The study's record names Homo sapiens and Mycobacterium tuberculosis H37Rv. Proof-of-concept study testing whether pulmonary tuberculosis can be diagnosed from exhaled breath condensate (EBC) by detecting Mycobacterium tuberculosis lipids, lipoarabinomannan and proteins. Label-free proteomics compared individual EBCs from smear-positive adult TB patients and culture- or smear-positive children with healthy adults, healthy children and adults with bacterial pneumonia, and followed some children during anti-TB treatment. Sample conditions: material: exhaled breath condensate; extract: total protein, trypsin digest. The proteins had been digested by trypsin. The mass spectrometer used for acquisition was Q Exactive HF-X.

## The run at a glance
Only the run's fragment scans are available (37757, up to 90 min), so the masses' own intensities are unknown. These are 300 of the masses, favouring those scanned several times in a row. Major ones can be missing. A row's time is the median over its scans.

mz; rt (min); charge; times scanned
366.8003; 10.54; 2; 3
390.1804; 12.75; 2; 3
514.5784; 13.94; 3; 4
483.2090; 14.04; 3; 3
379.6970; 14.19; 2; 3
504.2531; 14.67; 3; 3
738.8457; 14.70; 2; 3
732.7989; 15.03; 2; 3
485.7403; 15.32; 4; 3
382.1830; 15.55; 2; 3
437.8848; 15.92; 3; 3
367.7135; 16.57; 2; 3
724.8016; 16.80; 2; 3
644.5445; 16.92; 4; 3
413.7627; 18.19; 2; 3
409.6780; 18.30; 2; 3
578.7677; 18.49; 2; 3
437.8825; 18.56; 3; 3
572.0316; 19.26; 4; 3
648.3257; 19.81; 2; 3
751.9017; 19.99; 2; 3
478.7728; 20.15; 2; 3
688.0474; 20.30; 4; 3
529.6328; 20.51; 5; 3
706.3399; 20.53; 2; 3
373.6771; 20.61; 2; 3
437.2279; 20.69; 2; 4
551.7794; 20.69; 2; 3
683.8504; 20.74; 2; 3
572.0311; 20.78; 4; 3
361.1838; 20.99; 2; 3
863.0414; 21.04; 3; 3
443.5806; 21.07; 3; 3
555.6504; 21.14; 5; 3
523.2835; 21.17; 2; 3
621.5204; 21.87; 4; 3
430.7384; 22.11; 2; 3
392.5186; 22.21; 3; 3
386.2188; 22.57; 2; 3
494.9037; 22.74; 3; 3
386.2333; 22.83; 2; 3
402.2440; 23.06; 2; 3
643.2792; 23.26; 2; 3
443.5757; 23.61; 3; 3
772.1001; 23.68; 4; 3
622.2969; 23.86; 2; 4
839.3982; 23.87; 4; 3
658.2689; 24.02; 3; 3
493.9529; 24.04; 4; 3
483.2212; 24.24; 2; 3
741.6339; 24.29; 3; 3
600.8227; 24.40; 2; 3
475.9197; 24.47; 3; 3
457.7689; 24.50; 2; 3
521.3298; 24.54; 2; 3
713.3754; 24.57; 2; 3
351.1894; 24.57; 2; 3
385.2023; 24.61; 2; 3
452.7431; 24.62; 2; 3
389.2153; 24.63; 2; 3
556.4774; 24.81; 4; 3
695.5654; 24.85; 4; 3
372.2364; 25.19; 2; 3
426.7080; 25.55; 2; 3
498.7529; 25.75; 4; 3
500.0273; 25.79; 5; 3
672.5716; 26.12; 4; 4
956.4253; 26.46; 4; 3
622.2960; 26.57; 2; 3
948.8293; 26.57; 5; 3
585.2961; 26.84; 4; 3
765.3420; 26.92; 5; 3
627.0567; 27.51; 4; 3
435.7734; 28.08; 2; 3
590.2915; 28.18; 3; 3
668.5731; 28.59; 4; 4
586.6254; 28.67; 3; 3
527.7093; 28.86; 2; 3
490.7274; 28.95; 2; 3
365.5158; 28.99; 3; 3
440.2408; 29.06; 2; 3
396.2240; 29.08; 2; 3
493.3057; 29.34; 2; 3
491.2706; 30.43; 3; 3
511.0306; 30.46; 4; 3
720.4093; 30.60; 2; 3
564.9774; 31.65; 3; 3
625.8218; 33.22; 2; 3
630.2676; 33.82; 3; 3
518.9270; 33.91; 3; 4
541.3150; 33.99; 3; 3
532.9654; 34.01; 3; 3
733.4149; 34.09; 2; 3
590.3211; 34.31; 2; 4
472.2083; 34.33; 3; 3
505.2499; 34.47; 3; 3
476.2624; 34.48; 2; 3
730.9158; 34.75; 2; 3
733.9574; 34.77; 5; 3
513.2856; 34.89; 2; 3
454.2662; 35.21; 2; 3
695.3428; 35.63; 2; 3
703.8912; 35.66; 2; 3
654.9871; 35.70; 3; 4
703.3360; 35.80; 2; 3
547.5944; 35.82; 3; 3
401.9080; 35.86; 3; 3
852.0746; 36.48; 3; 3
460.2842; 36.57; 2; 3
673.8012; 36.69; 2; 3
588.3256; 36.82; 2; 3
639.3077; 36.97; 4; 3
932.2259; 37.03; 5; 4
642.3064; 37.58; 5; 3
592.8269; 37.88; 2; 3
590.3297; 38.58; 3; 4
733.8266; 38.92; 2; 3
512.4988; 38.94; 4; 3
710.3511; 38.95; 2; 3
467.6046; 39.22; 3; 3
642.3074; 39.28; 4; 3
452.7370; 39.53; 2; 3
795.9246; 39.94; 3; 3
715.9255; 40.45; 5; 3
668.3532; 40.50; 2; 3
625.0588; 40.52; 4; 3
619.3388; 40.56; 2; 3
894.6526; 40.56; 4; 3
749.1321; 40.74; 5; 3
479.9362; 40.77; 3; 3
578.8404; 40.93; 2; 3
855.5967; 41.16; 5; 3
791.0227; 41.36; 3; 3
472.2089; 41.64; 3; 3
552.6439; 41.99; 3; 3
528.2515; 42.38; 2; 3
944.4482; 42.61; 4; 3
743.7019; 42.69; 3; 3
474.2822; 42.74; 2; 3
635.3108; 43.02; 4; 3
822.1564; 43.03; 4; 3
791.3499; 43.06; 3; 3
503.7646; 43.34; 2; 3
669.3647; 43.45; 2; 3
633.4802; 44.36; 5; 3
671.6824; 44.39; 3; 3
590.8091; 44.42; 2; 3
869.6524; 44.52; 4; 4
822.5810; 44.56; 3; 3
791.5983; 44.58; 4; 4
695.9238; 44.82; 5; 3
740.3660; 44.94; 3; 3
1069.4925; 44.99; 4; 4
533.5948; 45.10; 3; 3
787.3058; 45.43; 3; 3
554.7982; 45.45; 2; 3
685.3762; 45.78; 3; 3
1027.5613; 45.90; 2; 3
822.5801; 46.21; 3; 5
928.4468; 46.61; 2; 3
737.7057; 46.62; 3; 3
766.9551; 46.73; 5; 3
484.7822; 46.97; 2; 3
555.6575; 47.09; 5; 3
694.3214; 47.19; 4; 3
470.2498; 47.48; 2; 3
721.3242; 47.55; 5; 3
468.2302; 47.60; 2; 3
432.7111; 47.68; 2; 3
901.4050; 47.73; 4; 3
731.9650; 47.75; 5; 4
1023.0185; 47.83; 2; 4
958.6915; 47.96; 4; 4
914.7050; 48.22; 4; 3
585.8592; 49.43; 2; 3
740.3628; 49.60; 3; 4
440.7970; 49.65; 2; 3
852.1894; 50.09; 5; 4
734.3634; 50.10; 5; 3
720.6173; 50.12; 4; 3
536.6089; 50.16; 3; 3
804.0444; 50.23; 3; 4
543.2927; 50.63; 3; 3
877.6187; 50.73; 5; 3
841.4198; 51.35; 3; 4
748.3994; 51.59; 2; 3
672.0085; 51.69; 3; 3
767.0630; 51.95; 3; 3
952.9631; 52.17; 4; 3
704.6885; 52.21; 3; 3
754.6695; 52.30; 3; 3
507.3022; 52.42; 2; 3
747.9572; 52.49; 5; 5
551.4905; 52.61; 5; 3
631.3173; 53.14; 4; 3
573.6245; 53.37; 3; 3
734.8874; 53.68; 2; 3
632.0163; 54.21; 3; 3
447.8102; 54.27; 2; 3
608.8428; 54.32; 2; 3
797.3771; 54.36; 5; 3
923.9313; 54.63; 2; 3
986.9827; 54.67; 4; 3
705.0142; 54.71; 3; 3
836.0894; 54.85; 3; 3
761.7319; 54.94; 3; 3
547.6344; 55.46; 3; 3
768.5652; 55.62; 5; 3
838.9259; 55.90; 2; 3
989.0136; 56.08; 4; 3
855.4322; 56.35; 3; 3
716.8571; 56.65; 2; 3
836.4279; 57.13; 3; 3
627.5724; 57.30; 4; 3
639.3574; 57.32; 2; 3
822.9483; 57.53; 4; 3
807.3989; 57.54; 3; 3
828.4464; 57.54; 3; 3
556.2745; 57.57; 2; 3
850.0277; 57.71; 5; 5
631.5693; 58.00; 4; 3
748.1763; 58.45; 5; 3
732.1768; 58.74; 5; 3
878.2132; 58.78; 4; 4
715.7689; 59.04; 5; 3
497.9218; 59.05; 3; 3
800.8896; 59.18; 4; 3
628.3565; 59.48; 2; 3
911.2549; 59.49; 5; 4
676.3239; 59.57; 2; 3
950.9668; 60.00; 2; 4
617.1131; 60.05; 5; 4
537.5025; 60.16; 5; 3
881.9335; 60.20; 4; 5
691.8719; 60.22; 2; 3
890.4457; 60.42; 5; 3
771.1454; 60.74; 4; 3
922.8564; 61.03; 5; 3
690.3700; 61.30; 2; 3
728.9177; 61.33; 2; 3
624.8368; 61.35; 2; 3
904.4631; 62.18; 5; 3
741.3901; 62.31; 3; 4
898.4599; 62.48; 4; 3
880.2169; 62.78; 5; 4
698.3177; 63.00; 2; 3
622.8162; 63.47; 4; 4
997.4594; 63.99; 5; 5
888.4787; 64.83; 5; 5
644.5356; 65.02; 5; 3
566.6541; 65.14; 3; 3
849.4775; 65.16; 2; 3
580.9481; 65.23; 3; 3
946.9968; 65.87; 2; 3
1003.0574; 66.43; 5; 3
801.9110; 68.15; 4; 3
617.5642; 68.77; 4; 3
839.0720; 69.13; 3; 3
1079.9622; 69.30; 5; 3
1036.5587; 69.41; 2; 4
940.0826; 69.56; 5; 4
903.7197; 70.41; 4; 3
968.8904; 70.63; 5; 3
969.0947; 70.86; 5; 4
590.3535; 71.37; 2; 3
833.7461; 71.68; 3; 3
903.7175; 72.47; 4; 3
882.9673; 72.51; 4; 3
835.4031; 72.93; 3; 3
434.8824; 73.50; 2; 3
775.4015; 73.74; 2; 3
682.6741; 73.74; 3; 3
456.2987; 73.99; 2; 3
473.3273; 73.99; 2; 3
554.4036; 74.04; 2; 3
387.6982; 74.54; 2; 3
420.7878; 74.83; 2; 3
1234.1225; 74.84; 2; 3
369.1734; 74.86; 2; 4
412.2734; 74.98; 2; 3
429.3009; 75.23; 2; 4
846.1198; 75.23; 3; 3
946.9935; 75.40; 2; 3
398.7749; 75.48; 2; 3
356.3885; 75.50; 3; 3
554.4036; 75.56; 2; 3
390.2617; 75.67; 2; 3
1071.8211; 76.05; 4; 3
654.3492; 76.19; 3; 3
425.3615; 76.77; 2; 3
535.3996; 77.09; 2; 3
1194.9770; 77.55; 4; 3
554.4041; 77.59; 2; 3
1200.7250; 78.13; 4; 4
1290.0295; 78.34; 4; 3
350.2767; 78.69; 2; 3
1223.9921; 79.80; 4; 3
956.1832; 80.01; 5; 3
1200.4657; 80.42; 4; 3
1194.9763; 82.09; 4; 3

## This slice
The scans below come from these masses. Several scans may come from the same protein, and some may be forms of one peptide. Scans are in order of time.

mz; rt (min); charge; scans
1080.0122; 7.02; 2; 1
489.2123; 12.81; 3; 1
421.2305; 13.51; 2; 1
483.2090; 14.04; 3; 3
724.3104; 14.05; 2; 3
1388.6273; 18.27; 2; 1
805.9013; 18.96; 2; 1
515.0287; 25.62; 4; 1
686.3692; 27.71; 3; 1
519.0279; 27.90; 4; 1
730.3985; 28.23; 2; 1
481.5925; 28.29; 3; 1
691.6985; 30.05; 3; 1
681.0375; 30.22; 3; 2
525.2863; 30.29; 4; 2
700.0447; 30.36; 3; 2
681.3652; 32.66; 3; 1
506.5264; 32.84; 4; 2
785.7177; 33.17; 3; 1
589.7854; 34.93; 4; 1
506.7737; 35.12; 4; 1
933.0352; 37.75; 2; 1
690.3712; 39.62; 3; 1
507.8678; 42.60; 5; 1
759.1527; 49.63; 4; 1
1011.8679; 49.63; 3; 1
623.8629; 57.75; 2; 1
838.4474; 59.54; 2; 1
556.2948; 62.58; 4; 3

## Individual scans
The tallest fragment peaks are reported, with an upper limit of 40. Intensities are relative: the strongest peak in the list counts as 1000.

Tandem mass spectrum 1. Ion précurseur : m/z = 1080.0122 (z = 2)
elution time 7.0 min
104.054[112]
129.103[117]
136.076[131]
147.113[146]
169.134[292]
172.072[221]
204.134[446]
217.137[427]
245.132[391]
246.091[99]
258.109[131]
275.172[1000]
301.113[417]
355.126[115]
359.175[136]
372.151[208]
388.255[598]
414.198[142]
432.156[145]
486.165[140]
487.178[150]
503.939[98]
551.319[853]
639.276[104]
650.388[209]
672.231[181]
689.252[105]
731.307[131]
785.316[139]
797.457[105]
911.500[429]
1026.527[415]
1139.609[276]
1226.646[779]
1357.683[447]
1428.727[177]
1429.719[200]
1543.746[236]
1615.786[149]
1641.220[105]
Call: IMNGEADAMSLDGGFVYIAGK
Confidence: very high
From: Serotransferrin (TF, P02787)
Explained peaks: 104.054 [Imm-M]; 129.103 [y1-H2O]; 136.076 [Imm-Y]; 147.113 [y1]; 172.072 [internal NG]; 204.134 [y2]; 217.137 [a2]; 245.132 [b2]; 246.091 [internal MN]; 258.109 [internal GEA]; 275.172 [y3]; 301.113 [internal NGE]; 359.175 [b3]; 372.151 [internal NGEA]; 388.255 [y4]; 432.156 [internal MNGE]; 551.319 [y5]; 650.388 [y6]; 731.307 [b7]; 785.316 [b8-NH3]; 797.457 [y7]; 911.500 [y9]; 1026.527 [y10]; 1139.609 [y11]; 1226.646 [y12]; 1357.683 [y13]; 1428.727 [y14]; 1429.719 [y14 M+1]; 1543.746 [y15]

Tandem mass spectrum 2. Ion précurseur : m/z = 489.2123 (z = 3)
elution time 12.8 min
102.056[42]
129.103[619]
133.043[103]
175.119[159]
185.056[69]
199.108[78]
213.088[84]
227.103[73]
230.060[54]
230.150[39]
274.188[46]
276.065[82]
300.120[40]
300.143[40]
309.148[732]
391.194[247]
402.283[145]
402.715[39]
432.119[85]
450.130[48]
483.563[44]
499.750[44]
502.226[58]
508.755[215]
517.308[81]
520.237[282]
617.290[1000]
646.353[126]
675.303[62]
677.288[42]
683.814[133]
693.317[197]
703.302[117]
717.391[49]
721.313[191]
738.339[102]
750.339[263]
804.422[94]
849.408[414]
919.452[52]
Call: C[+57.0215]DSSPDSAEDVRK
Confidence: very high
Explained peaks: 102.056 [Imm-E]; 129.103 [y1-H2O]; 133.043 [a1]; 276.065 [b2]; 402.283 [y3]; 402.715 [y7++]; 432.119 [b4-H2O]; 450.130 [b4]; 499.750 [y9-H2O++]; 508.755 [y9++]; 517.308 [y4]; 646.353 [y5]; 717.391 [y6]; 804.422 [y7]; 919.452 [y8]

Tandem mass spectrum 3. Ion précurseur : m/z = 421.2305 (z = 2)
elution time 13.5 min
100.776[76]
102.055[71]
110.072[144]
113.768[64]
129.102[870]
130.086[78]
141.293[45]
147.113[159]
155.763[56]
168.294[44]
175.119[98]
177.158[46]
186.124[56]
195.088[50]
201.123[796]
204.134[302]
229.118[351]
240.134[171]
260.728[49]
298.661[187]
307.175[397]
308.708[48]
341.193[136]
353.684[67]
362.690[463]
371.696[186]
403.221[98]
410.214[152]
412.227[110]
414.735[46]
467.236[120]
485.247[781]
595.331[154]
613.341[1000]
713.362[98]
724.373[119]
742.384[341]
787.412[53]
Call: VEKGSHGK
Confidence: very high
Explained peaks: 102.055 [Imm-E]; 110.072 [Imm-H]; 129.102 [y1-H2O]; 130.086 [y1-NH3]; 147.113 [y1]; 186.124 [y2-H2O]; 195.088 [internal HG]; 201.123 [a2]; 204.134 [y2]; 229.118 [b2]; 298.661 [y6-NH3++]; 307.175 [y6++]; 341.193 [y3]; 362.690 [y7-H2O++]; 371.696 [y7++]; 410.214 [y4-H2O]; 412.227 [precursor-H2O++]; 467.236 [y5-H2O]; 485.247 [y5]; 595.331 [y6-H2O]; 613.341 [y6]; 724.373 [y7-H2O]; 742.384 [y7]

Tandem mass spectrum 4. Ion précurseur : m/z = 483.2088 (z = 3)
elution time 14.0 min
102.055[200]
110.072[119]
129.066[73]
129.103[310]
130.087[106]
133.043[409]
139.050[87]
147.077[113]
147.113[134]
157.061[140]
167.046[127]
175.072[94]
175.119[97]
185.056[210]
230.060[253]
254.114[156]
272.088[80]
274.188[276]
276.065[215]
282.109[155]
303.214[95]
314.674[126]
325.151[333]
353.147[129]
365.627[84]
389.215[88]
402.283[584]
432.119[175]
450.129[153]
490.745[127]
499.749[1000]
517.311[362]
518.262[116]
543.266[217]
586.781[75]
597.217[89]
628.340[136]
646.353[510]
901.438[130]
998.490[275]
Call: C[+57.0215]DSSPD[-18.0106]SAEDVRK
Confidence: low
Alternatives: C[+57.0215]DSSPDS[-18.0106]AEDVRK (very low); C[+57.0215]DSSPDSAE[-18.0106]DVRK (very low)
Too few site-determining ions to place the modification firmly.
Explained peaks for the first candidate: 102.055 [Imm-E]; 129.103 [y1-H2O]; 130.087 [y1-NH3]; 133.043 [a1]; 147.077 [internal SS-CO]; 147.113 [y1]; 157.061 [internal D[-18.0106]S-CO]; 167.046 [internal D[-18.0106]S-H2O]; 175.072 [internal SS]; 185.056 [internal D[-18.0106]S]; 276.065 [b2]; 282.109 [internal SPD[-18.0106]]; 303.214 [y2]; 314.674 [y5-H2O++]; 353.147 [internal PD[-18.0106]SA]; 402.283 [y3]; 432.119 [b4-H2O]; 450.129 [b4]; 490.745 [y9-H2O++]; 499.749 [y9++]; 517.311 [y4]; 543.266 [y10++]; 586.781 [y11++]; 597.217 [internal PD[-18.0106]SAED]; 628.340 [y5-H2O]; 646.353 [y5]; 901.438 [y8]; 998.490 [y9]

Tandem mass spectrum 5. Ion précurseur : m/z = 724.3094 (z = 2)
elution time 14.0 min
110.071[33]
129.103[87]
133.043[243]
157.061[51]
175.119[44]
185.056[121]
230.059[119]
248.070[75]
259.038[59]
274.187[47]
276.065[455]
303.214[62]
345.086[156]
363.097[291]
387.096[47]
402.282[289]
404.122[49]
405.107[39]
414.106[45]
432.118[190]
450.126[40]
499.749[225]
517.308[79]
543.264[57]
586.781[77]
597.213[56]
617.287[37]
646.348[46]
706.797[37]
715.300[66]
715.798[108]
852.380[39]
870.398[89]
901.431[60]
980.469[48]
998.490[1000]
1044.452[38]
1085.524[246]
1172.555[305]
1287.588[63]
Relative to scan 2, the neutral mass is about 18.01 Da lighter. Shared peaks include that scan's b2, b4, y3, y4 and y5. Moved by the same mass, divided by the ion's charge: scan 2's y8 to 901.431, y9++ to 499.749.
Call: C[+57.0215]DSSPD[-18.0106]SAEDVRK
Confidence: low
Alternatives: C[+57.0215]DSSPDS[-18.0106]AEDVRK (very low)
Too few site-determining ions to place the modification firmly.
Explained peaks for the first candidate: 129.103 [y1-H2O]; 133.043 [a1]; 157.061 [internal D[-18.0106]S-CO]; 185.056 [internal D[-18.0106]S]; 248.070 [a2]; 276.065 [b2]; 303.214 [y2]; 345.086 [b3-H2O]; 363.097 [b3]; 402.282 [y3]; 432.118 [b4-H2O]; 450.126 [b4]; 499.749 [y9++]; 517.308 [y4]; 543.264 [y10++]; 586.781 [y11++]; 597.213 [internal PD[-18.0106]SAED]; 646.348 [y5]; 715.300 [precursor-H2O++]; 715.798 [precursor-NH3++]; 901.431 [y8]; 998.490 [y9]; 1085.524 [y10]; 1172.555 [y11]; 1287.588 [y12]

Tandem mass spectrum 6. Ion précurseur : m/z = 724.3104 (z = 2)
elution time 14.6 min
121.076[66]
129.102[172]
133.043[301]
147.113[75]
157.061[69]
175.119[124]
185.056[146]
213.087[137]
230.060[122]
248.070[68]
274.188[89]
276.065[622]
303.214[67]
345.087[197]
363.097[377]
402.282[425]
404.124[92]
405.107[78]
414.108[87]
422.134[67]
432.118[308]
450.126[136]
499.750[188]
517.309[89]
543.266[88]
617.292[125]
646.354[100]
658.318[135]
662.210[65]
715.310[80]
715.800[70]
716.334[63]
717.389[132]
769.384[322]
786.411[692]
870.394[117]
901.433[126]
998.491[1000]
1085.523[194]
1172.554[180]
Against scan 2, the neutral mass is about 18.01 Da lighter. The peaks in common include that scan's b2, b4, y3, y4, y5 and y6. Shifted by that mass, divided by the ion's charge: that scan's y7 to 786.411, y8 to 901.433, y9++ to 499.750.
Call: C[+57.0215]DSSPDS[-18.0106]AEDVRK
Confidence: high
Explained peaks: 129.102 [y1-H2O]; 133.043 [a1]; 147.113 [y1]; 157.061 [internal DS[-18.0106]-CO]; 185.056 [internal DS[-18.0106]]; 213.087 [internal PD]; 248.070 [a2]; 276.065 [b2]; 303.214 [y2]; 345.087 [b3-H2O]; 363.097 [b3]; 402.282 [y3]; 422.134 [a4]; 432.118 [b4-H2O]; 450.126 [b4]; 499.750 [y9++]; 517.309 [y4]; 543.266 [y10++]; 646.354 [y5]; 662.210 [b6]; 715.310 [precursor-H2O++]; 715.800 [precursor-NH3++]; 717.389 [y6]; 769.384 [y7-NH3]; 786.411 [y7]; 901.433 [y8]; 998.491 [y9]; 1085.523 [y10]; 1172.554 [y11]

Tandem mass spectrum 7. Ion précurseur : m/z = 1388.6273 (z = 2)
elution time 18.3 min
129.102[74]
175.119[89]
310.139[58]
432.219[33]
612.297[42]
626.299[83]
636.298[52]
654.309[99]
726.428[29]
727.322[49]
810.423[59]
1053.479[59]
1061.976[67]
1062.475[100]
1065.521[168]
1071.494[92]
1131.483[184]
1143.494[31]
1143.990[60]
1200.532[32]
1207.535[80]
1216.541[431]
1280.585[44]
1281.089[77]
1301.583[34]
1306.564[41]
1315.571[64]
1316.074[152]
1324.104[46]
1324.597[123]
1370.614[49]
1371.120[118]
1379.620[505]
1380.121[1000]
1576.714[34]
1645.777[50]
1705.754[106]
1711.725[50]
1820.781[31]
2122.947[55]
Call: ESKPPDSSKDECM[+15.9949]VKWCAIGHQER
Confidence: moderate
Alternatives: ESKPPDSSKDECMVKW[+15.9949]CAIGHQER (very low)
Too few site-determining ions to place the modification firmly.
Explained peaks for the first candidate: 175.119 [y1]; 310.139 [internal PPD]; 432.219 [y3]; 612.297 [internal PPDSSK]; 626.299 [y5]; 636.298 [b6-H2O]; 654.309 [b6]; 810.423 [y7]; 1053.479 [b10-H2O]; 1061.976 [y18++]; 1062.475 [y18++ M+1]; 1071.494 [b10]; 1200.532 [b11]; 1207.535 [y21-H2O++]; 1216.541 [y21++]; 1280.585 [y22++]; 1281.089 [y22++ M+1]; 1301.583 [b23++]; 1324.104 [y23++]; 1324.597 [y23++ M+1]; 1379.620 [precursor-H2O++]; 1380.121 [precursor-NH3++]; 1576.714 [y13]; 1705.754 [y14]; 1820.781 [y15]; 2122.947 [y18]

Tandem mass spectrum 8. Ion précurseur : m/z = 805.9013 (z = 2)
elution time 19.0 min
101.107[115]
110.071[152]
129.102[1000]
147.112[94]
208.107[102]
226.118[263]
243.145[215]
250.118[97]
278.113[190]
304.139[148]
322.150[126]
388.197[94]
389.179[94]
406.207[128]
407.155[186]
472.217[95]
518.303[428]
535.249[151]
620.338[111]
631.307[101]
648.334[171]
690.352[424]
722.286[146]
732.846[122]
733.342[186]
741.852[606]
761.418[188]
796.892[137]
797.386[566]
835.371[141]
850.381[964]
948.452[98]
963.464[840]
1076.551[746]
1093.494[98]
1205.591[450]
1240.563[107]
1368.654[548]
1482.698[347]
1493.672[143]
Call: KNYELLC[+57.0215]GDNTRK
Confidence: very high
Explained peaks: 101.107 [a1]; 129.102 [y1-H2O]; 147.112 [y1]; 226.118 [b2-NH3]; 243.145 [b2]; 250.118 [internal NY-CO]; 278.113 [internal NY]; 388.197 [b3-H2O]; 389.179 [b3-NH3]; 406.207 [b3]; 407.155 [internal NYE]; 518.303 [y4]; 535.249 [b4]; 620.338 [a5]; 631.307 [b5-NH3]; 648.334 [b5]; 690.352 [y6]; 732.846 [b12++]; 733.342 [y12-NH3++]; 741.852 [y12++]; 761.418 [b6]; 796.892 [precursor-H2O++]; 797.386 [precursor-NH3++]; 850.381 [y7]; 963.464 [y8]; 1076.551 [y9]; 1093.494 [b9]; 1205.591 [y10]; 1368.654 [y11]; 1482.698 [y12]

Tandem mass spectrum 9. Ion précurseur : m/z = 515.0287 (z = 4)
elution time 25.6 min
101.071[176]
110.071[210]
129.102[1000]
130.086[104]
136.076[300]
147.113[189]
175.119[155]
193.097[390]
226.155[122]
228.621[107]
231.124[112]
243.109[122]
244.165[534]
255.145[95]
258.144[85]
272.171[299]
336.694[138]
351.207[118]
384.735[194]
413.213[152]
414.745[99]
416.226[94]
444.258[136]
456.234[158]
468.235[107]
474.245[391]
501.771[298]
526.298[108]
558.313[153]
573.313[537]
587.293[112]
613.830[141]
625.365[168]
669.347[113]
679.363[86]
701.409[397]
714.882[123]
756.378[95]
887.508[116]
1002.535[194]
Call: GYKHTLNQIDSVKVW[+15.9949]PR
Confidence: high
Explained peaks: 101.071 [Imm-Q]; 110.071 [Imm-H]; 136.076 [Imm-Y]; 175.119 [y1]; 193.097 [a2]; 243.109 [internal NQ]; 255.145 [y2-NH3]; 272.171 [y2]; 351.207 [y5++]; 444.258 [y7++]; 456.234 [y3-H2O]; 468.235 [b4-H2O]; 474.245 [y3]; 501.771 [y8++]; 558.313 [y9++]; 573.313 [y4]; 587.293 [b5]; 613.830 [y10-NH3++]; 679.363 [y11++]; 701.409 [y5]; 887.508 [y7]; 1002.535 [y8]

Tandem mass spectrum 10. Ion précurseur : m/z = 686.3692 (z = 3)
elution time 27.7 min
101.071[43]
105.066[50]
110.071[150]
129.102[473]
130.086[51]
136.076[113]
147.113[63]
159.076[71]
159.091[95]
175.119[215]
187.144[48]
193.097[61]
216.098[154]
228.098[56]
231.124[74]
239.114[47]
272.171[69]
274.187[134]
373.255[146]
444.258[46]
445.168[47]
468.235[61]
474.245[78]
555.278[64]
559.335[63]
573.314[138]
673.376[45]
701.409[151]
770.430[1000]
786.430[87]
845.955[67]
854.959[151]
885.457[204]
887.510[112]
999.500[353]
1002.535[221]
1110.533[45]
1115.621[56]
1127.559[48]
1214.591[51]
The same neutral mass as scan 9, at another charge, but 2 min later. The peaks in common include scan 9's y1, y2, y3, y4, y5, y7, y7++ and y8.
Call: GYKHTLNQIDSVKVW[+15.9949]PR
Confidence: moderate
Explained peaks: 101.071 [Imm-Q]; 110.071 [Imm-H]; 136.076 [Imm-Y]; 159.091 [Imm-W]; 175.119 [y1]; 193.097 [a2]; 272.171 [y2]; 444.258 [y7++]; 468.235 [b4-H2O]; 474.245 [y3]; 573.314 [y4]; 701.409 [y5]; 786.430 [y13++]; 845.955 [y14-H2O++]; 854.959 [y14++]; 887.510 [y7]; 1002.535 [y8]; 1115.621 [y9]

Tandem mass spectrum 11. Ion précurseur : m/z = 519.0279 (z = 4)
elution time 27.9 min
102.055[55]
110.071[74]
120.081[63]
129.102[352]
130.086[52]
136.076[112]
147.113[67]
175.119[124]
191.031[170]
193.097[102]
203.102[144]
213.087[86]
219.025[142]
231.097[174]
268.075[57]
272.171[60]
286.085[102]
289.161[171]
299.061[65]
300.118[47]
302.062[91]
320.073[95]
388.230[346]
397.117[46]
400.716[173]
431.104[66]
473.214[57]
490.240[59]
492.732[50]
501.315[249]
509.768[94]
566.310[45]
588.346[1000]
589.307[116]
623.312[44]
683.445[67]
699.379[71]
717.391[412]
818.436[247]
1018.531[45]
Call: GYKHTLNQIDSVKVW[+31.9898]PR
Confidence: low
Explained peaks: 110.071 [Imm-H]; 136.076 [Imm-Y]; 175.119 [y1]; 193.097 [a2]; 272.171 [y2]; 473.214 [y3-NH3]; 490.240 [y3]; 509.768 [y8++]; 566.310 [y9++]; 589.307 [y4]; 1018.531 [y8]

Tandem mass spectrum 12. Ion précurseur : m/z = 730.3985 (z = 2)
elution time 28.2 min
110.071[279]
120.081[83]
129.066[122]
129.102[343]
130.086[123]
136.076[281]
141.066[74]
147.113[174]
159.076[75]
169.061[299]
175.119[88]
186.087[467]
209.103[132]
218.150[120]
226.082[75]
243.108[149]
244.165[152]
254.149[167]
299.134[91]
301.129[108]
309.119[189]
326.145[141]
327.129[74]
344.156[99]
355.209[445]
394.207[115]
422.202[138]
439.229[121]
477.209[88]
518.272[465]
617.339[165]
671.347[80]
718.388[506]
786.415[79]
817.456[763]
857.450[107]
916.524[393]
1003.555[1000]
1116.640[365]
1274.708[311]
Call: GQGTLSVVTVYHAK
Confidence: very high
Explained peaks: 110.071 [Imm-H]; 129.102 [y1-H2O]; 130.086 [y1-NH3]; 136.076 [Imm-Y]; 141.066 [internal GT-H2O]; 147.113 [y1]; 159.076 [internal GT]; 169.061 [b2-NH3]; 186.087 [b2]; 209.103 [internal HA]; 218.150 [y2]; 226.082 [b3-NH3]; 243.108 [b3]; 301.129 [internal YH]; 326.145 [b4-H2O]; 327.129 [b4-NH3]; 344.156 [b4]; 355.209 [y3]; 439.229 [b5-H2O]; 518.272 [y4]; 617.339 [y5]; 718.388 [y6]; 817.456 [y7]; 916.524 [y8]; 1003.555 [y9]; 1116.640 [y10]; 1274.708 [y12]

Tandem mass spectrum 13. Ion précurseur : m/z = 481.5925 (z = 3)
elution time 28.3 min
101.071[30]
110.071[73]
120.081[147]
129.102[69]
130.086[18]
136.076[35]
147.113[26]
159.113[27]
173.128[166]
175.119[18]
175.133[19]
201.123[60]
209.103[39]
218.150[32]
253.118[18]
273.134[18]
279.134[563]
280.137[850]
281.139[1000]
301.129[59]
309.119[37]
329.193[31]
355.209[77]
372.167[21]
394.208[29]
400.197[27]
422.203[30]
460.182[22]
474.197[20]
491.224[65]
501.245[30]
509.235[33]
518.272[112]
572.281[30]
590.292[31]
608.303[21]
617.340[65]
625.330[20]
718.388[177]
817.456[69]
Relative to scan 12, this peptide measures about 17.03 Da lighter. The peaks in common include that scan's y1, y2, y3, y4, y5, y6 and y7.
Call: GQ[-17.0265]GTLSVVTVYHAK
Confidence: moderate
Explained peaks: 110.071 [Imm-H]; 129.102 [y1-H2O]; 130.086 [y1-NH3]; 136.076 [Imm-Y]; 147.113 [y1]; 201.123 [y2-NH3]; 218.150 [y2]; 309.119 [b4-H2O]; 355.209 [y3]; 372.167 [internal YHA]; 400.197 [internal VYH]; 422.203 [b5-H2O]; 501.245 [y4-NH3]; 509.235 [b6-H2O]; 518.272 [y4]; 608.303 [b7-H2O]; 617.340 [y5]; 718.388 [y6]; 817.456 [y7]

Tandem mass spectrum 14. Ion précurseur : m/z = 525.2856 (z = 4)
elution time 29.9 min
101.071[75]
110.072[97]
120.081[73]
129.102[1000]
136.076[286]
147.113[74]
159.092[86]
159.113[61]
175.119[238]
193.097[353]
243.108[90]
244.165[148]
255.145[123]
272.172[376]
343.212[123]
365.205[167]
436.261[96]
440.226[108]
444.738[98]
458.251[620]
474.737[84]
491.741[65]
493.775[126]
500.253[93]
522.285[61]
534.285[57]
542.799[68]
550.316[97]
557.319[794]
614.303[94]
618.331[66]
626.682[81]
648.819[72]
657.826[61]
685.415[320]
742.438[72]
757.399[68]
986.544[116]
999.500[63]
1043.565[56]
Call: GYK[+57.0215]HTLNQIDSVKVWPR
Confidence: low
Alternatives: GYKH[+57.0215]TLNQIDSVKVWPR (very low)
Too few site-determining ions to place the modification firmly.
Explained peaks for the first candidate: 101.071 [Imm-Q]; 110.072 [Imm-H]; 136.076 [Imm-Y]; 159.092 [Imm-W]; 175.119 [y1]; 193.097 [a2]; 243.108 [internal NQ]; 255.145 [y2-NH3]; 272.172 [y2]; 343.212 [y5++]; 436.261 [y7++]; 458.251 [y3]; 491.741 [b8-NH3++]; 493.775 [y8++]; 500.253 [b8++]; 550.316 [y9++]; 557.319 [y4]; 626.682 [y15+++]; 648.819 [b11-H2O++]; 657.826 [b11++]; 685.415 [y5]; 757.399 [b6]; 986.544 [y8]; 999.500 [b8]

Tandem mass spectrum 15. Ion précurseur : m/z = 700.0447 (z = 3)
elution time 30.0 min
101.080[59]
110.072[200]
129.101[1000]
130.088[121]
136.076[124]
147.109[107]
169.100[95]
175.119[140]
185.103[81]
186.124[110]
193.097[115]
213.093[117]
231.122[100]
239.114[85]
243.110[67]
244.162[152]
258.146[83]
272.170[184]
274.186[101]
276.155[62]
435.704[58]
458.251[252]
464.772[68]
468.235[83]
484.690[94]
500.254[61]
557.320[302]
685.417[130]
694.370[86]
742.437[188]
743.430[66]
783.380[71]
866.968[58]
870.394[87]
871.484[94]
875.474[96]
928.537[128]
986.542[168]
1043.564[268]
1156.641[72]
Against scan 9, this peptide measures about 41.03 Da heavier. Recurring here: that scan's y1 and y2. Moved by the same mass, divided by the ion's charge: that scan's y5 to 742.437, y7 to 928.537, y7++ to 464.772, y8 to 1043.564.
Call: GYKHTLNQIDSVK[+57.0215]VWPR
Confidence: moderate
Explained peaks: 110.072 [Imm-H]; 136.076 [Imm-Y]; 175.119 [y1]; 193.097 [a2]; 239.114 [internal HT]; 243.110 [internal NQ]; 272.170 [y2]; 458.251 [y3]; 464.772 [y7++]; 468.235 [b4-H2O]; 557.320 [y4]; 694.370 [precursor-NH3+++]; 742.437 [y5]; 866.968 [y14-NH3++]; 875.474 [y14++]; 928.537 [y7]; 1043.564 [y8]; 1156.641 [y9]

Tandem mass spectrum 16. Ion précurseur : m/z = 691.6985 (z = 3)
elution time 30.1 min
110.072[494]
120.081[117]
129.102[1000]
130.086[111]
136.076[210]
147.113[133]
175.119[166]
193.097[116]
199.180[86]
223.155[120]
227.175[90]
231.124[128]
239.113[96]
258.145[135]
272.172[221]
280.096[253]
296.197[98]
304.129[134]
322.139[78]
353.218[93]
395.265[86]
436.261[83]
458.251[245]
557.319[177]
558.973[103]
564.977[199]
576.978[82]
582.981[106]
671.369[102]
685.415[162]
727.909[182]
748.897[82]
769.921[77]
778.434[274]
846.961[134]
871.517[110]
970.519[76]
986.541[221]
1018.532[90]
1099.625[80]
Call: not identified

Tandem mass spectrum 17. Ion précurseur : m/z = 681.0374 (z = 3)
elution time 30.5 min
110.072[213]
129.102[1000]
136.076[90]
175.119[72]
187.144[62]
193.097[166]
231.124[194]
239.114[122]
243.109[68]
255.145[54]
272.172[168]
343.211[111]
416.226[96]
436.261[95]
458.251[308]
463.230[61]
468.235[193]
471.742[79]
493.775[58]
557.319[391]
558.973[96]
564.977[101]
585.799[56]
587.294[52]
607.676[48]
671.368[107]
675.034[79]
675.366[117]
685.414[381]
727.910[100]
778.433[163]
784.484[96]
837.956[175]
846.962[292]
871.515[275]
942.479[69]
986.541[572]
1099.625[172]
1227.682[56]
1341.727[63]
Against scan 9, this peptide measures about 16.00 Da lighter. Shared peaks include that scan's b5, y1 and y2. Shifted by that mass, divided by the ion's charge: that scan's y3 to 458.251, y4 to 557.319, y5 to 685.414, y5++ to 343.211, y7 to 871.515.
Call: GYKHTLNQIDSVKVWPR
Confidence: very high
Explained peaks: 110.072 [Imm-H]; 136.076 [Imm-Y]; 175.119 [y1]; 193.097 [a2]; 239.114 [internal HT]; 243.109 [internal NQ]; 255.145 [y2-NH3]; 272.172 [y2]; 343.211 [y5++]; 436.261 [y7++]; 458.251 [y3]; 463.230 [b8-NH3++]; 468.235 [b4-H2O]; 471.742 [b8++]; 493.775 [y8++]; 557.319 [y4]; 564.977 [y14+++]; 585.799 [b10++]; 587.294 [b5]; 607.676 [y15+++]; 671.368 [y11++]; 675.034 [precursor-H2O+++]; 675.366 [precursor-NH3+++]; 685.414 [y5]; 727.910 [y12++]; 778.433 [y13++]; 784.484 [y6]; 837.956 [y14-H2O++]; 846.962 [y14++]; 871.515 [y7]; 942.479 [b8]; 986.541 [y8]; 1099.625 [y9]; 1227.682 [y10]; 1341.727 [y11]

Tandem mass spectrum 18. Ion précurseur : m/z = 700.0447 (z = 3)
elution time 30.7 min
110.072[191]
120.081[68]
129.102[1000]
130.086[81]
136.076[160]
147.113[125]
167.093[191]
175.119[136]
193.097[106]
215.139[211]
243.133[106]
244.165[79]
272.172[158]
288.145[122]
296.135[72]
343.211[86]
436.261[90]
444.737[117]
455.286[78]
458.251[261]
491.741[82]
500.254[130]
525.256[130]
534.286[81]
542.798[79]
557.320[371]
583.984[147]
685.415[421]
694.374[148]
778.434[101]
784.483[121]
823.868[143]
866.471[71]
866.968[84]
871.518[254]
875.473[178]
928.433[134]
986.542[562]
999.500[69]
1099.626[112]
Compared with scan 17, this peptide measures about 57.02 Da heavier. Recurring here: that scan's y5, y5++, y6, y7, y7++, y8, y9 and y13++. Moved by the same mass, divided by the ion's charge: scan 17's b8 to 999.500, b8++ to 500.254, y14++ to 875.473, y14+++ to 583.984.
Call: GYKH[+57.0215]TLNQIDSVKVWPR
Confidence: high
Alternatives: GYK[+57.0215]HTLNQIDSVKVWPR (very low)
Too few site-determining ions to place the modification firmly.
Explained peaks for the first candidate: 110.072 [Imm-H]; 136.076 [Imm-Y]; 175.119 [y1]; 193.097 [a2]; 215.139 [internal TL]; 272.172 [y2]; 296.135 [internal H[+57.0215]T]; 343.211 [y5++]; 436.261 [y7++]; 458.251 [y3]; 491.741 [b8-NH3++]; 500.254 [b8++]; 525.256 [b4-H2O]; 557.320 [y4]; 583.984 [y14+++]; 685.415 [y5]; 694.374 [precursor-NH3+++]; 778.434 [y13++]; 784.483 [y6]; 866.471 [y14-H2O++]; 866.968 [y14-NH3++]; 871.518 [y7]; 875.473 [y14++]; 986.542 [y8]; 999.500 [b8]; 1099.626 [y9]

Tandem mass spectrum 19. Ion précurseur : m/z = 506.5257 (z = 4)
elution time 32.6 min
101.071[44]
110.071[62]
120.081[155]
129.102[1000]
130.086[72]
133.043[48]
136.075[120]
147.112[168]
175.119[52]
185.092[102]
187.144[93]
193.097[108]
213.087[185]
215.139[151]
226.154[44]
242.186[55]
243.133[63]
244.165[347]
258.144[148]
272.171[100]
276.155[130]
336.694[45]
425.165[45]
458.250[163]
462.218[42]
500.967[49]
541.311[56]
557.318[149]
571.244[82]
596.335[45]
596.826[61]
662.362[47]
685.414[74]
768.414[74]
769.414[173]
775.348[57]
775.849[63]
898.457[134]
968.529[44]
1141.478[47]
Relative to scan 17, this peptide measures about 18.02 Da lighter. Shared peaks include scan 17's y1, y2, y3, y4 and y5. Shifted by that mass, divided by the ion's charge: scan 17's y8 to 968.529, y11++ to 662.362.
Call: GYKHTLNQID[-18.0106]SVKVWPR
Confidence: low
Alternatives: GYKHTLNQIDS[-18.0106]VKVWPR (very low)
Too few site-determining ions to place the modification firmly.
Explained peaks for the first candidate: 101.071 [Imm-Q]; 110.071 [Imm-H]; 136.075 [Imm-Y]; 175.119 [y1]; 193.097 [a2]; 272.171 [y2]; 458.250 [y3]; 541.311 [y9++]; 557.318 [y4]; 596.335 [y10-H2O++]; 596.826 [y10-NH3++]; 662.362 [y11++]; 685.414 [y5]; 968.529 [y8]

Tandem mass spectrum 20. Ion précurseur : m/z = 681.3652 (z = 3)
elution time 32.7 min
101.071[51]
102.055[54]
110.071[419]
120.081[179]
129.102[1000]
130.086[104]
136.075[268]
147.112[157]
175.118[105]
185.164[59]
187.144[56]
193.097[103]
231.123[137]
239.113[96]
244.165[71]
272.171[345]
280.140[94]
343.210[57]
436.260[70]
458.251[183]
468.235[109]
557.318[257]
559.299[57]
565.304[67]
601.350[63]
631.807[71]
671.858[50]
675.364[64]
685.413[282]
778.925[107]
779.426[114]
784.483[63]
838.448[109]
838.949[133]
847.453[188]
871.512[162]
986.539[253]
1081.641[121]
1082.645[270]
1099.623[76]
Against scan 17, this peptide measures about 0.98 Da heavier. Shared peaks include scan 17's y4, y5, y5++, y6, y7, y7++, y8 and y9. Shifted by that mass, divided by the ion's charge: that scan's y11++ to 671.858, y13++ to 778.925, y14++ to 847.453, y14+++ to 565.304.
Call: GYKHTLN[+0.9840]QIDSVKVWPR
Confidence: moderate
Alternatives: GYKHTLNQ[+0.9840]IDSVKVWPR (very low)
Too few site-determining ions to place the modification firmly.
Explained peaks for the first candidate: 101.071 [Imm-Q]; 110.071 [Imm-H]; 136.075 [Imm-Y]; 175.118 [y1]; 193.097 [a2]; 239.113 [internal HT]; 272.171 [y2]; 343.210 [y5++]; 436.260 [y7++]; 458.251 [y3]; 468.235 [b4-H2O]; 557.318 [y4]; 565.304 [y14+++]; 671.858 [y11++]; 675.364 [precursor-H2O+++]; 685.413 [y5]; 778.925 [y13++]; 779.426 [y13++ M+1]; 784.483 [y6]; 838.448 [y14-H2O++]; 838.949 [y14-H2O++ M+1]; 847.453 [y14++]; 871.512 [y7]; 986.539 [y8]; 1099.623 [y9]

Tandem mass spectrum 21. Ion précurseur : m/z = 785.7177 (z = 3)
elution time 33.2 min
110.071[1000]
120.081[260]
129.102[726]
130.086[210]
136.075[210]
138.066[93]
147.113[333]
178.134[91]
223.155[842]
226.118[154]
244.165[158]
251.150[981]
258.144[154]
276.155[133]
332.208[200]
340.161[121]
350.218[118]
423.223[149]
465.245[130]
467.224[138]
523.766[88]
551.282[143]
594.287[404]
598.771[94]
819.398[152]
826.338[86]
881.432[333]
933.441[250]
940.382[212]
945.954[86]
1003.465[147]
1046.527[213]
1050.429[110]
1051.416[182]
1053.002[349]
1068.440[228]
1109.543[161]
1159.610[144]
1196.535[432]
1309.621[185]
Call: HLVDEPQNLIKQNC[+57.0215]DQFEK
Confidence: very high
Explained peaks: 110.071 [Imm-H]; 120.081 [Imm-F]; 129.102 [y1-H2O]; 130.086 [y1-NH3]; 147.113 [y1]; 223.155 [a2]; 226.118 [internal PQ]; 251.150 [b2]; 258.144 [y2-H2O]; 276.155 [y2]; 332.208 [b3-H2O]; 340.161 [internal PQN]; 350.218 [b3]; 423.223 [y3]; 465.245 [b4]; 467.224 [b8++]; 523.766 [b9++]; 551.282 [y4]; 594.287 [b5]; 598.771 [y9++]; 819.398 [b7]; 826.338 [y6]; 881.432 [y14++]; 933.441 [b8]; 940.382 [y7]; 945.954 [y15++]; 1003.465 [y16++]; 1046.527 [b9]; 1050.429 [y8-H2O]; 1051.416 [y8-NH3]; 1053.002 [y17++]; 1068.440 [y8]; 1109.543 [y18++]; 1159.610 [b10]; 1196.535 [y9]; 1309.621 [y10]

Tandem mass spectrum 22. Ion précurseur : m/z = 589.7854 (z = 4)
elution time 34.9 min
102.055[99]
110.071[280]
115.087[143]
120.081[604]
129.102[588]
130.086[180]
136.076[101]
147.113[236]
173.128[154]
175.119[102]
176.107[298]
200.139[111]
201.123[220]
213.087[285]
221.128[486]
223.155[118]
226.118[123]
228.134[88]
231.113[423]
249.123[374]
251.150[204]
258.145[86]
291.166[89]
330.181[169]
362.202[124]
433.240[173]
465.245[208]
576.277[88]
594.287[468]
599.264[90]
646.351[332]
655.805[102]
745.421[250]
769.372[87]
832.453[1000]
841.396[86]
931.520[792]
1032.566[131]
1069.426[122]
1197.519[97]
Call: HLVDEPQNLIKQN[+0.9840]C[+57.0215]DQFEK
Confidence: low
Alternatives: HLVDEPQNLIKQ[+0.9840]NC[+57.0215]DQFEK (very low); HLVDEPQNLIKQNC[+57.0215]DQ[+0.9840]FEK (very low)
Too few site-determining ions to place the modification firmly.
Explained peaks for the first candidate: 102.055 [Imm-E]; 110.071 [Imm-H]; 120.081 [Imm-F]; 129.102 [y1-H2O]; 130.086 [y1-NH3]; 147.113 [y1]; 223.155 [a2]; 251.150 [b2]; 258.145 [y2-H2O]; 465.245 [b4]; 576.277 [b5-H2O]; 594.287 [b5]; 599.264 [y9++]; 655.805 [y10++]; 769.372 [y12++]; 1069.426 [y8]; 1197.519 [y9]

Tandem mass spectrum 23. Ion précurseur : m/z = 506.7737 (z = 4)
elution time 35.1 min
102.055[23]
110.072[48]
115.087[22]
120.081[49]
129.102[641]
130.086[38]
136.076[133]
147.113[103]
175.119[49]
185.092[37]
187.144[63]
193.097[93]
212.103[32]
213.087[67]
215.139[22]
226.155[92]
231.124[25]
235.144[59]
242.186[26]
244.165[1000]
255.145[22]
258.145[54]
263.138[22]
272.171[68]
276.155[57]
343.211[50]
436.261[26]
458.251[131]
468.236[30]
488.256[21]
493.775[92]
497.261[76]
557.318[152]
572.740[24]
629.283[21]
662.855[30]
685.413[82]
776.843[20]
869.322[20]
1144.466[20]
Call: GYKHTLN[-17.0265]QIDSVKVWPR
Confidence: low
Alternatives: GYKHTLNQ[-17.0265]IDSVKVWPR (very low)
Too few site-determining ions to place the modification firmly.
Explained peaks for the first candidate: 110.072 [Imm-H]; 136.076 [Imm-Y]; 175.119 [y1]; 193.097 [a2]; 255.145 [y2-NH3]; 272.171 [y2]; 343.211 [y5++]; 436.261 [y7++]; 458.251 [y3]; 468.236 [b4-H2O]; 493.775 [y8++]; 557.318 [y4]; 662.855 [y11++]; 685.413 [y5]

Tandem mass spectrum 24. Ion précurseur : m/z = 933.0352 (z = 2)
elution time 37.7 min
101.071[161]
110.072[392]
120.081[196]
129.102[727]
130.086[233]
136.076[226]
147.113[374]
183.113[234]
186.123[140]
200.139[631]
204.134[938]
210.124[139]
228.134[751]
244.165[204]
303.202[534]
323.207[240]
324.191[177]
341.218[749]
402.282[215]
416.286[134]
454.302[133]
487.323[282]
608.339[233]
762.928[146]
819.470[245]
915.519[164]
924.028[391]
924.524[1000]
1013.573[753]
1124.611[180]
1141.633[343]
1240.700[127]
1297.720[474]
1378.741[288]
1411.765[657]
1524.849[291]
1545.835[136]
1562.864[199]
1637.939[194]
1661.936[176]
Call: QVLLNGVQPSRADALVGK
Confidence: very high
Explained peaks: 101.071 [a1]; 129.102 [y1-H2O]; 130.086 [y1-NH3]; 147.113 [y1]; 186.123 [y2-H2O]; 200.139 [a2]; 204.134 [y2]; 210.124 [b2-H2O]; 228.134 [b2]; 303.202 [y3]; 323.207 [b3-H2O]; 324.191 [b3-NH3]; 341.218 [b3]; 416.286 [y4]; 454.302 [b4]; 487.323 [y5]; 608.339 [b6-NH3]; 762.928 [y15++]; 819.470 [y16++]; 924.028 [precursor-H2O++]; 924.524 [precursor-NH3++]; 1013.573 [y10]; 1124.611 [y11-NH3]; 1141.633 [y11]; 1240.700 [y12]; 1297.720 [y13]; 1378.741 [b13]; 1411.765 [y14]; 1524.849 [y15]; 1545.835 [b15-NH3]; 1562.864 [b15]; 1637.939 [y16]; 1661.936 [b16]

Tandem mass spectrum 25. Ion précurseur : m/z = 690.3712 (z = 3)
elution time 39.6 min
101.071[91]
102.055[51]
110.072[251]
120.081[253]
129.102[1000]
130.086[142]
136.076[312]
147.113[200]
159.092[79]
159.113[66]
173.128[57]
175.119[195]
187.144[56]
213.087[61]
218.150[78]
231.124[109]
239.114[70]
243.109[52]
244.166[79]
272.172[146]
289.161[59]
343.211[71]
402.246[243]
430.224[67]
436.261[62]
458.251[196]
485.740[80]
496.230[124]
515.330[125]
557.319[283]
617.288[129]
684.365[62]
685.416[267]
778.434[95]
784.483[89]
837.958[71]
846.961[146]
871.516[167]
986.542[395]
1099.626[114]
Compared with scan 17, the neutral mass is about 28.00 Da heavier. The peaks in common include scan 17's y5++, y6, y7, y7++, y8, y9, y13++ and y14++. Moved by the same mass, divided by the ion's charge: scan 17's b8++ to 485.740.
Call: [+27.9949]-GYKHTLNQIDSVKVWPR
Confidence: moderate
Explained peaks: 101.071 [Imm-Q]; 110.072 [Imm-H]; 136.076 [Imm-Y]; 159.092 [Imm-W]; 175.119 [y1]; 239.114 [internal HT]; 243.109 [internal NQ]; 272.172 [y2]; 343.211 [y5++]; 436.261 [y7++]; 458.251 [y3]; 485.740 [b8++]; 496.230 [b4-H2O]; 557.319 [y4]; 684.365 [precursor-H2O+++]; 685.416 [y5]; 778.434 [y13++]; 784.483 [y6]; 837.958 [y14-H2O++]; 846.961 [y14++]; 871.516 [y7]; 986.542 [y8]; 1099.626 [y9]

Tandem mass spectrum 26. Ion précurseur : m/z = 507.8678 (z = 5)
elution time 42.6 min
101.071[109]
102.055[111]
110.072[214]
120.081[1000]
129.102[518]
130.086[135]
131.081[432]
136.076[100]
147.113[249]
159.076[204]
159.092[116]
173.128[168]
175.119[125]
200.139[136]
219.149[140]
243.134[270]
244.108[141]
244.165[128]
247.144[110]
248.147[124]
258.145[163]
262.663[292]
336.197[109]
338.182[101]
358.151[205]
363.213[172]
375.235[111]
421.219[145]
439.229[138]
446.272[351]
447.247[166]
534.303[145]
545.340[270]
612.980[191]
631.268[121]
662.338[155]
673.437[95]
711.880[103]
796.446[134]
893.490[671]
Call: KPVEEYANC[+57.0215]HLARAPNHAVVTR isolated at M+3
Confidence: low
From: Serotransferrin (TF, P02787), if the peptide is right
Explained peaks: 102.055 [Imm-E]; 110.072 [Imm-H]; 136.076 [Imm-Y]; 175.119 [y1]; 375.235 [y3]; 447.247 [y8++]; 545.340 [y5]; 796.446 [y7]; 893.490 [y8]

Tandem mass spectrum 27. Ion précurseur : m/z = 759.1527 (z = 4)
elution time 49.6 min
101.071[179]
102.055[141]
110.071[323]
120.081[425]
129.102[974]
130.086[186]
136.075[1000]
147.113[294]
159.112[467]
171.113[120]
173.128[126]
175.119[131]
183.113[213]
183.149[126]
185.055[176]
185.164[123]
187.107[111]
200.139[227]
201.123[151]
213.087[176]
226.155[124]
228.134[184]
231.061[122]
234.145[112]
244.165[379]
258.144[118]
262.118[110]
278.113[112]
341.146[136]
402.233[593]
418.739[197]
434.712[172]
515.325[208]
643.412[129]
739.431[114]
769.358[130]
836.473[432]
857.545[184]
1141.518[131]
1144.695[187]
Call: QVLSNENTQLNSNNGYLSTVTIKIPASK
Confidence: high
Explained peaks: 101.071 [a1]; 102.055 [Imm-E]; 129.102 [y1-H2O]; 130.086 [y1-NH3]; 136.075 [Imm-Y]; 147.113 [y1]; 200.139 [a2]; 228.134 [b2]; 234.145 [y2]; 402.233 [y4]; 515.325 [y5]; 643.412 [y6]; 739.431 [y14++]; 857.545 [y8]; 1144.695 [y11]

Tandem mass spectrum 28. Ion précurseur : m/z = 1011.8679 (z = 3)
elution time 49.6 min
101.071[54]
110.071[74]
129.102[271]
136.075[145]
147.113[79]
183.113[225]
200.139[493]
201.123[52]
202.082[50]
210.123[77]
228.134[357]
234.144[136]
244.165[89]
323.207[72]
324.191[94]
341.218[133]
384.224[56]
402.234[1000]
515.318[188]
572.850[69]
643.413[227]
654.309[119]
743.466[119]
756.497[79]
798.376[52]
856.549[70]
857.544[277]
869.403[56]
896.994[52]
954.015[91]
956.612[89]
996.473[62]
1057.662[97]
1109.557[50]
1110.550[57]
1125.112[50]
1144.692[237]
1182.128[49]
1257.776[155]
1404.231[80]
Same neutral mass as scan 27, at another charge and at about the same time. Shared peaks include that scan's b2, y1, y2, y4, y5, y6, y8 and y11.
Call: QVLSNENTQLNSNNGYLSTVTIKIPASK
Confidence: very high
Explained peaks: 101.071 [a1]; 129.102 [y1-H2O]; 136.075 [Imm-Y]; 147.113 [y1]; 183.113 [internal LS-H2O]; 200.139 [a2]; 201.123 [internal LS]; 202.082 [internal SN]; 210.123 [b2-H2O]; 228.134 [b2]; 234.144 [y2]; 323.207 [b3-H2O]; 324.191 [b3-NH3]; 341.218 [b3]; 384.224 [y4-H2O]; 402.234 [y4]; 515.318 [y5]; 572.850 [y11++]; 643.413 [y6]; 654.309 [b6-NH3]; 756.497 [y7]; 857.544 [y8]; 869.403 [b8-NH3]; 896.994 [y17++]; 954.015 [y18++]; 956.612 [y9]; 996.473 [b9-H2O]; 1057.662 [y10]; 1109.557 [b10-H2O]; 1110.550 [b10-NH3]; 1125.112 [y21++]; 1144.692 [y11]; 1182.128 [y22++]; 1257.776 [y12]

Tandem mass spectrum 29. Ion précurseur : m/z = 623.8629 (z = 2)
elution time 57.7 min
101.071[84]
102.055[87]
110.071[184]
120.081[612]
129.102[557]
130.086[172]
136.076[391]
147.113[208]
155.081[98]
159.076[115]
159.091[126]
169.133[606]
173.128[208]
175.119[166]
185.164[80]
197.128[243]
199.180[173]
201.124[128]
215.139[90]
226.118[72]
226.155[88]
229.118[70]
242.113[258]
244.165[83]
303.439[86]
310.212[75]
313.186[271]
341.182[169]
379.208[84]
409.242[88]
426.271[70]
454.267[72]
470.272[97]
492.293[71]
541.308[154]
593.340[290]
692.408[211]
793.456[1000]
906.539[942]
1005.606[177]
Call: SGPVLTVTLFGR
Confidence: very high
Explained peaks: 120.081 [Imm-F]; 155.081 [internal GP]; 169.133 [internal PV-CO]; 173.128 [internal TV-CO]; 175.119 [y1]; 197.128 [internal PV]; 201.124 [internal TV]; 215.139 [internal LT]; 242.113 [b3]; 310.212 [internal PVL]; 313.186 [a4]; 341.182 [b4]; 379.208 [y3]; 426.271 [a5]; 454.267 [b5]; 492.293 [y4]; 593.340 [y5]; 692.408 [y6]; 793.456 [y7]; 906.539 [y8]; 1005.606 [y9]

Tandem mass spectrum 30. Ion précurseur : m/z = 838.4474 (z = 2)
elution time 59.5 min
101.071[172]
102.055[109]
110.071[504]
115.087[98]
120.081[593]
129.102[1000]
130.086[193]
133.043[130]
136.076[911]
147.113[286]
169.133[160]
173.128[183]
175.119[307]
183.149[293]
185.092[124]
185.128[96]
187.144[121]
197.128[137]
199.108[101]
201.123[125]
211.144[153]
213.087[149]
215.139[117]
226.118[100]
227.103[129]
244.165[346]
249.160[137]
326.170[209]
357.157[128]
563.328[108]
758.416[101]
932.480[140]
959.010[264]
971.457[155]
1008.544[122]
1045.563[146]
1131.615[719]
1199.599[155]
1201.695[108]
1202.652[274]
Call: LTC[+57.0215]VAPLSGVDFQLR
Confidence: high
Explained peaks: 101.071 [Imm-Q]; 120.081 [Imm-F]; 133.043 [Imm-C(cam)]; 175.119 [y1]; 187.144 [a2]; 197.128 [b2-H2O]; 215.139 [b2]; 357.157 [b3-H2O]; 563.328 [y4]; 1131.615 [y10]; 1202.652 [y11]

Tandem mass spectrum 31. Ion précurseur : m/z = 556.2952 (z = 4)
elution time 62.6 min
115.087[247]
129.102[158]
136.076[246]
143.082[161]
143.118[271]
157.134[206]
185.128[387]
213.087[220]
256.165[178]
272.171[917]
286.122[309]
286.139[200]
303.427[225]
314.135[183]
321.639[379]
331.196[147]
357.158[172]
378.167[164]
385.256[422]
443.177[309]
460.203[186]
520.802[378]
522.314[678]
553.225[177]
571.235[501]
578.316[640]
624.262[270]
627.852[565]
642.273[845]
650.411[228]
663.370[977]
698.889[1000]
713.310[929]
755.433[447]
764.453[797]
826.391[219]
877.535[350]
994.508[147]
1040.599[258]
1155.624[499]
Call: PDTEQAALAAVDYINKHLPR
Confidence: very high
Explained peaks: 115.087 [internal AA-CO]; 136.076 [Imm-Y]; 143.082 [internal AA]; 157.134 [internal AL-CO]; 185.128 [internal AL]; 213.087 [b2]; 256.165 [internal AAL]; 272.171 [y2]; 286.139 [a3]; 314.135 [b3]; 378.167 [internal VDY]; 385.256 [y3]; 443.177 [b4]; 520.802 [y8++]; 522.314 [y4]; 553.225 [b5-H2O]; 571.235 [b5]; 578.316 [y9++]; 624.262 [b6-H2O]; 627.852 [y10++]; 642.273 [b6]; 650.411 [y5]; 663.370 [y11++]; 698.889 [y12++]; 713.310 [b7]; 755.433 [y13++]; 764.453 [y6]; 826.391 [b8]; 877.535 [y7]; 1040.599 [y8]; 1155.624 [y9]

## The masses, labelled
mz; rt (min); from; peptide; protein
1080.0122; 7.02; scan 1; IMNGEADAMSLDGGFVYIAGK; TF
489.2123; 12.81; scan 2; C[+57.0215]DSSPDSAEDVRK; -
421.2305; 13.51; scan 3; VEKGSHGK; -
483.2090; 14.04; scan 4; C[+57.0215]DSSPD[-18.0106]SAEDVRK (site uncertain); -
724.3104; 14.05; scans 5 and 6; C[+57.0215]DSSPDS[-18.0106]AEDVRK; -
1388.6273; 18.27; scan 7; ESKPPDSSKDECM[+15.9949]VKWCAIGHQER (site uncertain); -
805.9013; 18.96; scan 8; KNYELLC[+57.0215]GDNTRK; -
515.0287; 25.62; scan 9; GYKHTLNQIDSVKVW[+15.9949]PR; -
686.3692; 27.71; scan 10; GYKHTLNQIDSVKVW[+15.9949]PR (uncertain); -
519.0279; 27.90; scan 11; GYKHTLNQIDSVKVW[+31.9898]PR (only a guess); -
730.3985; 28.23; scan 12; GQGTLSVVTVYHAK; -
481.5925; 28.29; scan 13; GQ[-17.0265]GTLSVVTVYHAK (uncertain); -
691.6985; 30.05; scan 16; unknown; -
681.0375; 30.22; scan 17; GYKHTLNQIDSVKVWPR; -
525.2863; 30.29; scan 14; GYK[+57.0215]HTLNQIDSVKVWPR (only a guess); -
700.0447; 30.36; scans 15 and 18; GYKH[+57.0215]TLNQIDSVKVWPR (site uncertain); -
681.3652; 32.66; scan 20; GYKHTLN[+0.9840]QIDSVKVWPR (site uncertain); -
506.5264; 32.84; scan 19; GYKHTLNQID[-18.0106]SVKVWPR (site uncertain); -
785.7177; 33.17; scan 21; HLVDEPQNLIKQNC[+57.0215]DQFEK; -
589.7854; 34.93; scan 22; HLVDEPQNLIKQN[+0.9840]C[+57.0215]DQFEK (site uncertain); -
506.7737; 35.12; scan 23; GYKHTLN[-17.0265]QIDSVKVWPR (only a guess); -
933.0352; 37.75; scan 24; QVLLNGVQPSRADALVGK; -
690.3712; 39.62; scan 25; [+27.9949]-GYKHTLNQIDSVKVWPR (uncertain); -
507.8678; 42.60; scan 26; KPVEEYANC[+57.0215]HLARAPNHAVVTR isolated at M+3 (uncertain); TF, if the peptide is right
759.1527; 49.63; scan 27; QVLSNENTQLNSNNGYLSTVTIKIPASK; -
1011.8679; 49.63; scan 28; QVLSNENTQLNSNNGYLSTVTIKIPASK; -
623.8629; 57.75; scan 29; SGPVLTVTLFGR; -
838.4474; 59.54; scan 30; LTC[+57.0215]VAPLSGVDFQLR; -
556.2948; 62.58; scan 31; PDTEQAALAAVDYINKHLPR; -